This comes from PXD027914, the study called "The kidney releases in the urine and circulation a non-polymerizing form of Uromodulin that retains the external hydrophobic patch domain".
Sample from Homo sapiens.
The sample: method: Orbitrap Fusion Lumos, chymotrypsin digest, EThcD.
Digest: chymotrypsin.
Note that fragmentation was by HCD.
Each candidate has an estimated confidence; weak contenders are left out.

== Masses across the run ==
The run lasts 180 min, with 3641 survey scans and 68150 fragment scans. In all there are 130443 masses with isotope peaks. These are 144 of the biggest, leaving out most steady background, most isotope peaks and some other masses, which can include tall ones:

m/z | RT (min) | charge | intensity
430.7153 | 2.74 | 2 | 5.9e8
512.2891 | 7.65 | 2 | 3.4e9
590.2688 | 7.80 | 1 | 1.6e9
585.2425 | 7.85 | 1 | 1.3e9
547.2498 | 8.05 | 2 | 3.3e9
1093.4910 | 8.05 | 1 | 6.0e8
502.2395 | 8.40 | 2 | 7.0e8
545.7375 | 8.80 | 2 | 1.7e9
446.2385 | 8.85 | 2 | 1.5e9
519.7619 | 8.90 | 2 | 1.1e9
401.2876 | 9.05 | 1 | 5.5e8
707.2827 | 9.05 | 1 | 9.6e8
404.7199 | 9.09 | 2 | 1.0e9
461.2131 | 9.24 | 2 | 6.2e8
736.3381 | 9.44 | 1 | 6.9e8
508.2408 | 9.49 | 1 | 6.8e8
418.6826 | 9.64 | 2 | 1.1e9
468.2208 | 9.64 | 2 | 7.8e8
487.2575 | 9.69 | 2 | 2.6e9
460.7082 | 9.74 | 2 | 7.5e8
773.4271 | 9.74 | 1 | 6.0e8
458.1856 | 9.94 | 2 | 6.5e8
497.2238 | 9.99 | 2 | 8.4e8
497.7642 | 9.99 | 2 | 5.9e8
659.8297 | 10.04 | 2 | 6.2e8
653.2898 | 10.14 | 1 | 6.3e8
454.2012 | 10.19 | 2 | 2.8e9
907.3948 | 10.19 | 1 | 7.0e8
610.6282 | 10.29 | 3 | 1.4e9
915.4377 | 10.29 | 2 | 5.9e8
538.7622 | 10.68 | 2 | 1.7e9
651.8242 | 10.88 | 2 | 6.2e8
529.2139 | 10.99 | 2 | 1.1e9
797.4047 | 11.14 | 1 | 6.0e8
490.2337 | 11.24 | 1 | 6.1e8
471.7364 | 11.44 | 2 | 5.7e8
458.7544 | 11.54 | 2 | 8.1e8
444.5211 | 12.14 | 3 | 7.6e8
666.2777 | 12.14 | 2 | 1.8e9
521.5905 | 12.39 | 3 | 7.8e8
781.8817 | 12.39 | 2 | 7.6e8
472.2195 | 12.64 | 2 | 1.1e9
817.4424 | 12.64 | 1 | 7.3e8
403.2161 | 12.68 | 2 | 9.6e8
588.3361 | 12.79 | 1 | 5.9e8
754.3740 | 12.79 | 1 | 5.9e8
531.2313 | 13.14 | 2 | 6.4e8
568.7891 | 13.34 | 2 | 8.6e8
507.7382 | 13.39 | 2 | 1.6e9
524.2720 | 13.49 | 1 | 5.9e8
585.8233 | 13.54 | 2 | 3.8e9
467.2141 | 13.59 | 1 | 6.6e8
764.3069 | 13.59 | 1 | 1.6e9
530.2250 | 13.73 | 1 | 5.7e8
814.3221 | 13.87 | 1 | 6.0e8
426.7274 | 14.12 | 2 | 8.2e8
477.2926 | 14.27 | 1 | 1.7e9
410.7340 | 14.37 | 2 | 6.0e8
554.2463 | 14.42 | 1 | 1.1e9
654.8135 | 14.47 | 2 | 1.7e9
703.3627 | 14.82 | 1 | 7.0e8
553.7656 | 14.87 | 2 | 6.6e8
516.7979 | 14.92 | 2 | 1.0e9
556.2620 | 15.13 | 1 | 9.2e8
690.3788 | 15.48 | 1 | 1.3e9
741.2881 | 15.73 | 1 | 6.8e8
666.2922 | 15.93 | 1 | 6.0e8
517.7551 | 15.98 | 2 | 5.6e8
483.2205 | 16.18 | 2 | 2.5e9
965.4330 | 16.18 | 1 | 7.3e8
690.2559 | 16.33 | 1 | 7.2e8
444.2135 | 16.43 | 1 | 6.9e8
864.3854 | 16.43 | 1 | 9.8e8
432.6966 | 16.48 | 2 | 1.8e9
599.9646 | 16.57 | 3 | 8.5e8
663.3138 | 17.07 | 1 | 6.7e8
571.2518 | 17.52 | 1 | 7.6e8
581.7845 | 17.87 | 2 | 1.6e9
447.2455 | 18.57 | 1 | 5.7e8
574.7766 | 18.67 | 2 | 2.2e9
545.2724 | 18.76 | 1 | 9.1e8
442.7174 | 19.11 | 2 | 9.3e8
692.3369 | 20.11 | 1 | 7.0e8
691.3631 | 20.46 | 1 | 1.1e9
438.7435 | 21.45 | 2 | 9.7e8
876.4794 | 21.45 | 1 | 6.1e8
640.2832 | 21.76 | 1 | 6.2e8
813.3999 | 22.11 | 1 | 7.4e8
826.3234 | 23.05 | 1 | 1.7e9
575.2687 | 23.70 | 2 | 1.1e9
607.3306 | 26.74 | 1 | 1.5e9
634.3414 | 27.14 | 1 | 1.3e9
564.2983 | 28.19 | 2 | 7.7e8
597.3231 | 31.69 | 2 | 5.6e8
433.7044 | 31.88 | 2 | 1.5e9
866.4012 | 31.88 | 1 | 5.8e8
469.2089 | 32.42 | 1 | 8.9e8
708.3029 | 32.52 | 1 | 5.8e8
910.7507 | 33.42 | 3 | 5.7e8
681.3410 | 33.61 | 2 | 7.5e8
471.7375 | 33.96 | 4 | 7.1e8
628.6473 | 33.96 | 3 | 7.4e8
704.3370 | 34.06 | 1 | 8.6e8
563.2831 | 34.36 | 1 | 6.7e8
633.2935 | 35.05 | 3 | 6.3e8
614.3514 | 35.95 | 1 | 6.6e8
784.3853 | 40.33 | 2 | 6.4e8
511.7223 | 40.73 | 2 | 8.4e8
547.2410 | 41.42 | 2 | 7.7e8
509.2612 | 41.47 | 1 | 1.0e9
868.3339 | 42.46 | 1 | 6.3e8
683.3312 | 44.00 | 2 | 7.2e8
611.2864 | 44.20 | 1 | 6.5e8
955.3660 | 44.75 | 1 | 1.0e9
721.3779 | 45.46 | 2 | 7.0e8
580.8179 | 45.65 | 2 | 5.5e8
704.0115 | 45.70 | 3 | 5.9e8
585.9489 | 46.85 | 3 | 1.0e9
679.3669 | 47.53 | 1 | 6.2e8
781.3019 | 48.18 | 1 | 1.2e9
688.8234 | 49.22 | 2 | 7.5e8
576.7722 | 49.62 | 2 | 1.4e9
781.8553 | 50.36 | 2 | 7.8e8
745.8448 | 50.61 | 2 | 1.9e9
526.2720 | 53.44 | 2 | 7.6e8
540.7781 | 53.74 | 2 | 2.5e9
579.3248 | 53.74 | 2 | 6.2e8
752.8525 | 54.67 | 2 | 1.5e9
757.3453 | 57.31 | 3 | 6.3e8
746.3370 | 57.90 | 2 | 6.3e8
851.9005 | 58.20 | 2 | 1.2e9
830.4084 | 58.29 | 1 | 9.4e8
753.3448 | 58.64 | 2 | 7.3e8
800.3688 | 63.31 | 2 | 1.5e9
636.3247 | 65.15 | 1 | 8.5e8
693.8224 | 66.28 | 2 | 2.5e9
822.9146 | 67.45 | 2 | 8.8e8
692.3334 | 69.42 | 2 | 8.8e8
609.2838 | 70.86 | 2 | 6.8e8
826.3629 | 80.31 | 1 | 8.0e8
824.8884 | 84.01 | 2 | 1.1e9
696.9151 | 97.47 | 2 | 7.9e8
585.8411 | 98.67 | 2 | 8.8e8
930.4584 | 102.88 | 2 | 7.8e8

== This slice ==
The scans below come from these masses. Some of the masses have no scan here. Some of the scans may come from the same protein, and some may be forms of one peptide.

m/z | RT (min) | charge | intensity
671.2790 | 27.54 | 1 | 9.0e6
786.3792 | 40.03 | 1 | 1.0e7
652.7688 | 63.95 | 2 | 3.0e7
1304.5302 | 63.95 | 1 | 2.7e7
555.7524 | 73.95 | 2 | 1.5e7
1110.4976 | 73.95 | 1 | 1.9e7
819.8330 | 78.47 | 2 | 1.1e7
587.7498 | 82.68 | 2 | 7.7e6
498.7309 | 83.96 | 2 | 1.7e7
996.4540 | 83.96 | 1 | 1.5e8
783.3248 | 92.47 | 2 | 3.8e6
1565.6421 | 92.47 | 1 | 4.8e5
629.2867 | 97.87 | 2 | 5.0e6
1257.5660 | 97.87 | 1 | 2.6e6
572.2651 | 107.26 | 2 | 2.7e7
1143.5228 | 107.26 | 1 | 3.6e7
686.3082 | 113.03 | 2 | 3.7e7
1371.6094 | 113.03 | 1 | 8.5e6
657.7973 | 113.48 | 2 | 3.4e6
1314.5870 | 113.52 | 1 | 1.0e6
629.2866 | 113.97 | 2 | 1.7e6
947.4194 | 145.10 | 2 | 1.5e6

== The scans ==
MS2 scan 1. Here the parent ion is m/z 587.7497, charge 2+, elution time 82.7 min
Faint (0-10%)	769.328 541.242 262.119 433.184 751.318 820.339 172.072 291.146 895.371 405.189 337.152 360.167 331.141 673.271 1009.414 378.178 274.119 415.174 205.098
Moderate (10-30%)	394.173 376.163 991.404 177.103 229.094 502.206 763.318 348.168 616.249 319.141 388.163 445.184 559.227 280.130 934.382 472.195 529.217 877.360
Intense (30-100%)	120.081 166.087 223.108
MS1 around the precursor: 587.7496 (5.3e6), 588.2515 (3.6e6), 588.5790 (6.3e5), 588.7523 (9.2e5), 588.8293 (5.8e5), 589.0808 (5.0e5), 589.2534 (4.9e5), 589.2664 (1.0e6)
Likeliest peptide: GGFGSGGGGFGGGGF
Confidence: more likely than not
Competing matches: GGGSFGGGGFGGGGF (less likely)
Different peptides fit this precursor.
Peak labels (best match):
ion	m/z
imm F	120.081
y1	166.087
GGG internal	172.072
y2-H2O	205.098
y2	223.108
GGGG internal	229.094
b3	262.119
y3	280.130
a4	291.146
b4	319.141
y4	337.152
b5-H2O	388.163
y5	394.173
b6-H2O	445.184
b7-H2O	502.206
y6	541.242
b8-H2O	559.227
b9-H2O	616.249
b10-H2O	763.318
y10	769.328
b11-H2O	820.339
b12-H2O	877.360
b12	895.371
b13-H2O	934.382
b14-H2O	991.404
b14	1009.414

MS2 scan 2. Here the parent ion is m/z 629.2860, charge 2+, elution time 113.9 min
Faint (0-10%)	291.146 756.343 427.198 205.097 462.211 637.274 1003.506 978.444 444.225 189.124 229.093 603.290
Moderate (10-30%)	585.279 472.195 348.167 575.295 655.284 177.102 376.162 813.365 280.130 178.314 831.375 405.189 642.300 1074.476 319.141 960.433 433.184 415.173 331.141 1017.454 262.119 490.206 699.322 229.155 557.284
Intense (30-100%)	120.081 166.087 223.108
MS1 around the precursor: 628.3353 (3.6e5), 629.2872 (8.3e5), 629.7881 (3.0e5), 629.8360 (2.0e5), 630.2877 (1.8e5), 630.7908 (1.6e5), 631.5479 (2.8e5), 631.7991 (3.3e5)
Likeliest peptide: GGFGGGGIGGGGFGGF
Confidence: almost certain
Peak labels:
ion	m/z
imm F	120.081
y1	166.087
y2-H2O	205.097
y2	223.108
GGGG internal	229.093
b3	262.119
y3	280.130
a4	291.146
b4	319.141
a5	348.167
b5	376.162
a6	405.189
b6-H2O	415.173
y4	427.198
b6	433.184
a7	462.211
b7-H2O	472.195
b7	490.206
a8	575.295
b8-H2O	585.279
b8	603.290
b9-H2O	642.300
y8	655.284
b10-H2O	699.322
b11-H2O	756.343
b12-H2O	813.365
b12	831.375
b13-H2O	960.433
b13	978.444
b14-H2O	1017.454
b15-H2O	1074.476

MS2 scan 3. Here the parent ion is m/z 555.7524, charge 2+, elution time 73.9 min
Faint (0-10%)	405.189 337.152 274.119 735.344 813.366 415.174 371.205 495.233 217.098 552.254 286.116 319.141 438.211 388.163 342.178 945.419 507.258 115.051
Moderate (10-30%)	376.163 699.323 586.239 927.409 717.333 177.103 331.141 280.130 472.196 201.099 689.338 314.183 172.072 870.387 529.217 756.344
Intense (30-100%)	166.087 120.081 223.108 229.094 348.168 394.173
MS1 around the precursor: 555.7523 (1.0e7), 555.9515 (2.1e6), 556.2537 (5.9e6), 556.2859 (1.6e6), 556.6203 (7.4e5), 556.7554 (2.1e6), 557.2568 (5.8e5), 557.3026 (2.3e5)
Likeliest peptide: GGGGFGGGGIGGGGF
Confidence: almost certain
Peak labels:
ion	m/z
b2	115.051
imm F	120.081
y1	166.087
b3	172.072
a4	201.099
y2	223.108
b4	229.094
y3	280.130
y4-H2O	319.141
y4	337.152
a5	348.168
b5	376.163
y5	394.173
b6-H2O	415.174
b7-H2O	472.196
y6	507.258
b8-H2O	529.217
b9-H2O	586.239
a10	689.338
b10-H2O	699.323
b10	717.333
y10	735.344
b11-H2O	756.344
b12-H2O	813.366
b13-H2O	870.387
b14-H2O	927.409
b14	945.419

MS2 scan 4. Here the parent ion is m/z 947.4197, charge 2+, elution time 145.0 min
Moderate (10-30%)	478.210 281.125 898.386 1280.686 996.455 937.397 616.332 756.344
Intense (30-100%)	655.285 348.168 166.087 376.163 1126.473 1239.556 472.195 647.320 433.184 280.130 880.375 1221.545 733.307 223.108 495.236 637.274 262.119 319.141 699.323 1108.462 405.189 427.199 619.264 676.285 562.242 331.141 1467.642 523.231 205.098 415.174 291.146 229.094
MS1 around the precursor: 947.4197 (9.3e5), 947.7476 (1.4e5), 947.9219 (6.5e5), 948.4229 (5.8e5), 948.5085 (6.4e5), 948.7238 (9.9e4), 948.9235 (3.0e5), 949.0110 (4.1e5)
Against scan 2, this peptide measures about 636.27 Da heavier. Shared peaks include scan 2's y1, y2, y3, y4 and y8. Shifted by that mass: scan 2's b3 to 898.386 (b11 here), b7 to 1126.473 (b15 here), b8 to 1239.556 (b16 here), b12 to 1467.642 (b20 here).
Likeliest peptide: FGGGGFGGGGFGGGGIGGGGFGGF
Confidence: highly likely
Peak labels:
ion	m/z
y1	166.087
b2	205.098
y2	223.108
GGGG internal	229.094
b3	262.119
y3	280.130
a4	291.146
b4	319.141
a5	348.168
b5	376.163
y4	427.199
a6	495.236
b6	523.231
b7-H2O	562.242
b8-H2O	619.264
b8	637.274
y8	655.285
b9-H2O	676.285
b10-H2O	733.307
b11-H2O	880.375
b11	898.386
b12-H2O	937.397
y13	996.455
b15-H2O	1108.462
b15	1126.473
b16-H2O	1221.545
b16	1239.556
b20	1467.642

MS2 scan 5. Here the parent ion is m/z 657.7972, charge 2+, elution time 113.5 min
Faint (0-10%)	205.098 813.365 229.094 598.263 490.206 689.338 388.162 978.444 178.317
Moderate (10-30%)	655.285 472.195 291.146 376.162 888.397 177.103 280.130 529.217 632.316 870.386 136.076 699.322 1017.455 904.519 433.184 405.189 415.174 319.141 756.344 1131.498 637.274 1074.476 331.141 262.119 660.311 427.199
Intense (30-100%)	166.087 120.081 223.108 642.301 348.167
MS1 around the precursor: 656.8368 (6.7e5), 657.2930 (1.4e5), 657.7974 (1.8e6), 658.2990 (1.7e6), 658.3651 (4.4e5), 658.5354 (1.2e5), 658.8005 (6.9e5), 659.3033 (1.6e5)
Relative to scan 2, this peptide measures about 57.02 Da heavier. Shared peaks include scan 2's y1, y2, y3, y4 and y8. Moved by the same mass: that scan's b3 to 319.141 (b4 here), b4 to 376.162 (b5 here), b5 to 433.184 (b6 here), b6 to 490.206 (b7 here), b8 to 660.311 (b9 here).
Likeliest peptide: GGGFGGGGIGGGGFGGF
Confidence: almost certain
Peak labels:
ion	m/z
imm F	120.081
y1	166.087
y2-H2O	205.098
y2	223.108
GGGG internal	229.094
y3-H2O	262.119
y3	280.130
a4	291.146
b4	319.141
a5	348.167
b5	376.162
a6	405.189
b6-H2O	415.174
y4	427.199
b6	433.184
b7-H2O	472.195
b7	490.206
b8-H2O	529.217
y7	598.263
a9	632.316
b9-H2O	642.301
y8	655.285
b9	660.311
b10-H2O	699.322
b11-H2O	756.344
b12-H2O	813.365
b13-H2O	870.386
b13	888.397
b14-H2O	1017.455
b15-H2O	1074.476
b16-H2O	1131.498

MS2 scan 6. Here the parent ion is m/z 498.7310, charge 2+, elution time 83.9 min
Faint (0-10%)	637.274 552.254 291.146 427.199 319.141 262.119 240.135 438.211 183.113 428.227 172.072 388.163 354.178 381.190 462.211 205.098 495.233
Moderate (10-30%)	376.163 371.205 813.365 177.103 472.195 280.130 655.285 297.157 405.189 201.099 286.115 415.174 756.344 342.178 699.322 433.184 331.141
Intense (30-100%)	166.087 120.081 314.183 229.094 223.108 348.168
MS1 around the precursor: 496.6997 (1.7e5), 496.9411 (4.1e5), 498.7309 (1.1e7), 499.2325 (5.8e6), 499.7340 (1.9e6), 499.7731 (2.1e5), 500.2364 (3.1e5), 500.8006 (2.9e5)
Compared with scan 2, this peptide measures about 261.11 Da lighter. Recurring here: that scan's y1, y2, y3, y4 and y8. Moved by the same mass: that scan's b6 to 172.072 (b3 here), b7 to 229.094 (b4 here), b8 to 342.178 (b5 here).
Likeliest peptide: GGGGIGGGGFGGF
Confidence: almost certain
Peak labels:
ion	m/z
imm F	120.081
y1	166.087
b3	172.072
a4	201.099
y2-H2O	205.098
y2	223.108
b4	229.094
y3-H2O	262.119
y3	280.130
a5	314.183
GGGF internal	319.141
b5	342.178
b6-H2O	381.190
y4	427.199
b7-H2O	438.211
b8-H2O	495.233
b9-H2O	552.254
y8	655.285
b10-H2O	699.322
b11-H2O	756.344
b12-H2O	813.365

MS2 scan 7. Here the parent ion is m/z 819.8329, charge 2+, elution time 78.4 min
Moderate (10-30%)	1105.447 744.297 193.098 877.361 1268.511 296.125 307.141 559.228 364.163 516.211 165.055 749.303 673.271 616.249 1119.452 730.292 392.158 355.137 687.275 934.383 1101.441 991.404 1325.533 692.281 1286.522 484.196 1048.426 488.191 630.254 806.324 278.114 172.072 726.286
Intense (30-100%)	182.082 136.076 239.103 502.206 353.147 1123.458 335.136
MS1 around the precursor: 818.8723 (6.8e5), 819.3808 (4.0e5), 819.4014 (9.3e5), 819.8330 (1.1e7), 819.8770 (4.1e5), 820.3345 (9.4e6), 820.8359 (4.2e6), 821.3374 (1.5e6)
Likeliest peptide: GSGGGGFGGGGFGGGGYGGGY
Confidence: highly likely
Peak labels:
ion	m/z
imm Y	136.076
GGG internal	172.072
y1	182.082
y2	239.103
y3-H2O	278.114
y3	296.125
y4-H2O	335.136
y4	353.147
b6-H2O	355.137
b7-H2O	502.206
y5	516.211
b8-H2O	559.228
b9-H2O	616.249
y7	630.254
b10-H2O	673.271
y8	687.275
b11-H2O	730.292
y9	744.297
b12-H2O	877.361
b13-H2O	934.383
b14-H2O	991.404
b15-H2O	1048.426
b16-H2O	1105.447
y14	1119.452
b16	1123.458
b17-H2O	1268.511
b17	1286.522
b18-H2O	1325.533

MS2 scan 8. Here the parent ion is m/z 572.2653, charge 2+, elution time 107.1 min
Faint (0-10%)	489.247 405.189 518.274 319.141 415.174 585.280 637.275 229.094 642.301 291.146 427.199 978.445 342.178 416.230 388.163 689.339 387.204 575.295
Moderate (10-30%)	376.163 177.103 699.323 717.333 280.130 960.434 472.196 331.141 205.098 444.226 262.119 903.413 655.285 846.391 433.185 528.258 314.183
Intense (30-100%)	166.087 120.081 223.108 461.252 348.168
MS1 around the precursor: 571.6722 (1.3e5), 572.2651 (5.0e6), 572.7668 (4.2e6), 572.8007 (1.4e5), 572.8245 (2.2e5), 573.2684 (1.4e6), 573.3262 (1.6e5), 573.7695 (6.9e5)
Compared with scan 2, the neutral mass is about 114.04 Da lighter. Shared peaks include that scan's y1, y2, y3, y4 and y8. Shifted by that mass: scan 2's b4 to 205.098 (b2 here), b5 to 262.119 (b3 here), b6 to 319.141 (b4 here), b7 to 376.163 (b5 here), b8 to 489.247 (b6 here).
Likeliest peptide: FGGGGIGGGGFGGF
Confidence: highly likely
Peak labels:
ion	m/z
imm F	120.081
y1	166.087
a2	177.103
b2	205.098
y2	223.108
GGGG internal	229.094
b3	262.119
y3	280.130
a4	291.146
b4	319.141
a5	348.168
b5	376.163
y4	427.199
a6	461.252
b6	489.247
b7-H2O	528.258
b8-H2O	585.280
b9-H2O	642.301
y8	655.285
a10	689.339
b10-H2O	699.323
b10	717.333
b11-H2O	846.391
b12-H2O	903.413
b13-H2O	960.434
b13	978.445

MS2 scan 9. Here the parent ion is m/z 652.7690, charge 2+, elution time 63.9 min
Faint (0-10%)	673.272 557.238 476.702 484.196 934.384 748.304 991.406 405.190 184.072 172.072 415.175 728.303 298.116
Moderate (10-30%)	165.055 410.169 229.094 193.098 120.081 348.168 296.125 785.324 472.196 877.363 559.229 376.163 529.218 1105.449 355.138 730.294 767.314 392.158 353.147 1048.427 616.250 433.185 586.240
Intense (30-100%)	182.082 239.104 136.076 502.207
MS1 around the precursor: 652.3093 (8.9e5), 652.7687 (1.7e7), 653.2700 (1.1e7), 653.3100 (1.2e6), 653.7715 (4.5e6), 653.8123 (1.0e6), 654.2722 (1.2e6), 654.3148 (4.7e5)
Relative to scan 7, this peptide measures about 334.13 Da lighter. The peaks in common include scan 7's y1, y2, y3 and y4. Shifted by that mass: scan 7's y9 to 410.169 (y5 here), y14 to 785.324 (y10 here).
Likeliest peptide: GSGGGGFGGGGFGGGGY
Confidence: highly likely
Competing matches: GGGFGGGSGGGFGGGYG (less likely)
Different peptides fit this precursor.
Peak labels (best match):
ion	m/z
imm F	120.081
imm Y	136.076
GGG internal	172.072
y1	182.082
b3-H2O	184.072
GGGG internal	229.094
y2	239.104
y3	296.125
b5-H2O	298.116
y4	353.147
b6-H2O	355.138
y5	410.169
b7-H2O	502.207
y6	557.238
b8-H2O	559.229
b9-H2O	616.250
b10-H2O	673.272
y9	728.303
b11-H2O	730.294
b11	748.304
y10	785.324
b12-H2O	877.363
b13-H2O	934.384
b14-H2O	991.406
b15-H2O	1048.427
b16-H2O	1105.449

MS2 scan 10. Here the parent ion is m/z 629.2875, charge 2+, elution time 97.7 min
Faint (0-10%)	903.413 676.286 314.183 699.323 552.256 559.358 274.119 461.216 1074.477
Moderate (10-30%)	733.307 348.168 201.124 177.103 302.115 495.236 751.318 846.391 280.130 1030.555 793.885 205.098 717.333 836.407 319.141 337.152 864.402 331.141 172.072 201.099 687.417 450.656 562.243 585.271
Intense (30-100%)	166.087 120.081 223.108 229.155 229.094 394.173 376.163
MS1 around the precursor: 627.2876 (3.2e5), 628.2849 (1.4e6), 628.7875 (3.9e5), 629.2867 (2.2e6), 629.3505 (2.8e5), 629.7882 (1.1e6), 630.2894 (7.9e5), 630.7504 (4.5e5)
Against scan 3, this peptide measures about 147.07 Da heavier. Shared peaks include that scan's y1, y2, y3, y4 and y5. Moved by the same mass: that scan's b3 to 319.141 (b4 here), b4 to 376.163 (b5 here), b10 to 864.402 (b11 here).
Likeliest peptide: FGGGGFGGGGIGGGGF
Confidence: almost certain
Peak labels:
ion	m/z
imm F	120.081
y1	166.087
GGG internal	172.072
a2	177.103
b2	205.098
y2	223.108
GGGG internal	229.094
y3	280.130
b4	319.141
y4	337.152
a5	348.168
b5	376.163
y5	394.173
b7-H2O	562.243
b9-H2O	676.286
b10-H2O	733.307
b10	751.318
a11	836.407
b11-H2O	846.391
b11	864.402
b12-H2O	903.413
b15-H2O	1074.477

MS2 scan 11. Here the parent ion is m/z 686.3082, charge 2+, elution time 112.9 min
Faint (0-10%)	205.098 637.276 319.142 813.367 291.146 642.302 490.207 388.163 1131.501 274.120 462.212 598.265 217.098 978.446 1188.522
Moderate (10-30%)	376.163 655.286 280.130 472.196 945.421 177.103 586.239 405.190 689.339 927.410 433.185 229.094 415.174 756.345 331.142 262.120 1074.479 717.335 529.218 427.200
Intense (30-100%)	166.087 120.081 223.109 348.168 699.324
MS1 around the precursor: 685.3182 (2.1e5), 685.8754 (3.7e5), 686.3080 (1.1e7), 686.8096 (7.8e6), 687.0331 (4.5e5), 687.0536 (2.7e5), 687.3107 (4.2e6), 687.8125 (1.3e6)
Relative to scan 5, this peptide measures about 57.02 Da heavier. Recurring here: that scan's y1, y2, y3, y4, y7 and y8. Moved by the same mass: that scan's b4 to 376.163 (b5 here), b5 to 433.185 (b6 here), b6 to 490.207 (b7 here), b9 to 717.335 (b10 here), b13 to 945.421 (b14 here).
Likeliest peptide: GGGGFGGGGIGGGGFGGF
Confidence: almost certain
Peak labels:
ion	m/z
imm F	120.081
y1	166.087
y2-H2O	205.098
y2	223.109
b4	229.094
y3-H2O	262.120
y3	280.130
GGGF internal	319.142
a5	348.168
b5	376.163
a6	405.190
b6-H2O	415.174
y4	427.200
b6	433.185
a7	462.212
b7-H2O	472.196
b7	490.207
b8-H2O	529.218
b9-H2O	586.239
y7	598.265
y8	655.286
a10	689.339
b10-H2O	699.324
b10	717.335
b11-H2O	756.345
b12-H2O	813.367
b14-H2O	927.410
b14	945.421
b15-H2O	1074.479
b16-H2O	1131.501
b17-H2O	1188.522

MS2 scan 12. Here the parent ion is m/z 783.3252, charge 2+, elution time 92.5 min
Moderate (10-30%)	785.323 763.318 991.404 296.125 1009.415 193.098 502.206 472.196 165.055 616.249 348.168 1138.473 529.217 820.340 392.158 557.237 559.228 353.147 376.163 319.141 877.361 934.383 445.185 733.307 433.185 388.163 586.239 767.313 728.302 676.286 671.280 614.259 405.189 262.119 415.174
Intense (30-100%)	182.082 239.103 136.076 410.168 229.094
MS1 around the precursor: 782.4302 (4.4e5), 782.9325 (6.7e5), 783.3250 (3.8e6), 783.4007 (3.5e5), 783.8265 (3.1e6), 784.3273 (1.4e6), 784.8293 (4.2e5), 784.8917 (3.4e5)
Relative to scan 9, the neutral mass is about 261.11 Da heavier. Recurring here: that scan's y1, y2, y3, y4, y5, y6, y9 and y10. Moved by the same mass: that scan's b11 to 1009.415 (b14 here).
Likeliest peptide: GGFGSGGGGFGGGGFGGGGY
Confidence: almost certain
Peak labels:
ion	m/z
imm Y	136.076
y1	182.082
GGGG internal	229.094
y2	239.103
b3	262.119
y3	296.125
b4	319.141
y4	353.147
b5-H2O	388.163
y5	410.168
b6-H2O	445.185
b7-H2O	502.206
y6	557.237
b8-H2O	559.228
y7	614.259
b9-H2O	616.249
y8	671.280
y9	728.302
b10-H2O	763.318
y10	785.323
b11-H2O	820.340
b12-H2O	877.361
b13-H2O	934.383
b14-H2O	991.404
b14	1009.415
b15-H2O	1138.473

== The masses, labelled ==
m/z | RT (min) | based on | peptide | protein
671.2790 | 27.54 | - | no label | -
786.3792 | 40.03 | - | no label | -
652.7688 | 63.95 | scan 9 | GSGGGGFGGGGFGGGGY | KRT1 (or a close relative), a contaminant
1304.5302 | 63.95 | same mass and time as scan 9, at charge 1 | GSGGGGFGGGGFGGGGY | KRT1 (or a close relative), a contaminant
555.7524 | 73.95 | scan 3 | GGGGFGGGGIGGGGF | KRT1 (or a close relative), a contaminant
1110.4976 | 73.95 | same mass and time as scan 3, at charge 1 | GGGGFGGGGIGGGGF | KRT1 (or a close relative), a contaminant
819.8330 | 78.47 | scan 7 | GSGGGGFGGGGFGGGGYGGGY | KRT1 (or a close relative), a contaminant
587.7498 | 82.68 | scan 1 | GGFGSGGGGFGGGGF (uncertain) | KRT1 (or a close relative), a contaminant, if the peptide is right
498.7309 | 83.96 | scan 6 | GGGGIGGGGFGGF | KRT1 (or a close relative), a contaminant
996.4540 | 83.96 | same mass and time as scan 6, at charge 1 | GGGGIGGGGFGGF | KRT1 (or a close relative), a contaminant
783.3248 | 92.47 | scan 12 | GGFGSGGGGFGGGGFGGGGY | KRT1 (or a close relative), a contaminant
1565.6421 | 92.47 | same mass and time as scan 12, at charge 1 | GGFGSGGGGFGGGGFGGGGY | KRT1 (or a close relative), a contaminant
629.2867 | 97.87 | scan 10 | FGGGGFGGGGIGGGGF | KRT1 (or a close relative), a contaminant
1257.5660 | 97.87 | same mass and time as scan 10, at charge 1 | FGGGGFGGGGIGGGGF | KRT1 (or a close relative), a contaminant
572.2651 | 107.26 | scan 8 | FGGGGIGGGGFGGF | KRT1 (or a close relative), a contaminant
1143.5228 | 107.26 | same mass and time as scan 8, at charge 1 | FGGGGIGGGGFGGF | KRT1 (or a close relative), a contaminant
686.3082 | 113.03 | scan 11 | GGGGFGGGGIGGGGFGGF | KRT1 (or a close relative), a contaminant
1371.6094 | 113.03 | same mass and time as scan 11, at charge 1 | GGGGFGGGGIGGGGFGGF | KRT1 (or a close relative), a contaminant
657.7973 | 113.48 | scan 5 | GGGFGGGGIGGGGFGGF | KRT1 (or a close relative), a contaminant
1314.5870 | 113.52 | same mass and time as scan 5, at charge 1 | GGGFGGGGIGGGGFGGF | KRT1 (or a close relative), a contaminant
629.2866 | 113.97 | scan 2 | GGFGGGGIGGGGFGGF | KRT1 (or a close relative), a contaminant
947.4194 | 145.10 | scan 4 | FGGGGFGGGGFGGGGIGGGGFGGF | -

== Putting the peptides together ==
- Scans 2, 3, 5, 6, 7, 8, 9, 10, 11 and 12: 10 peptides of Keratin, type II cytoskeletal 1 (KRT1, P04264), a common contaminant. These scans cover residues 104-143 of its 644 residues. Scan 1 may belong here too.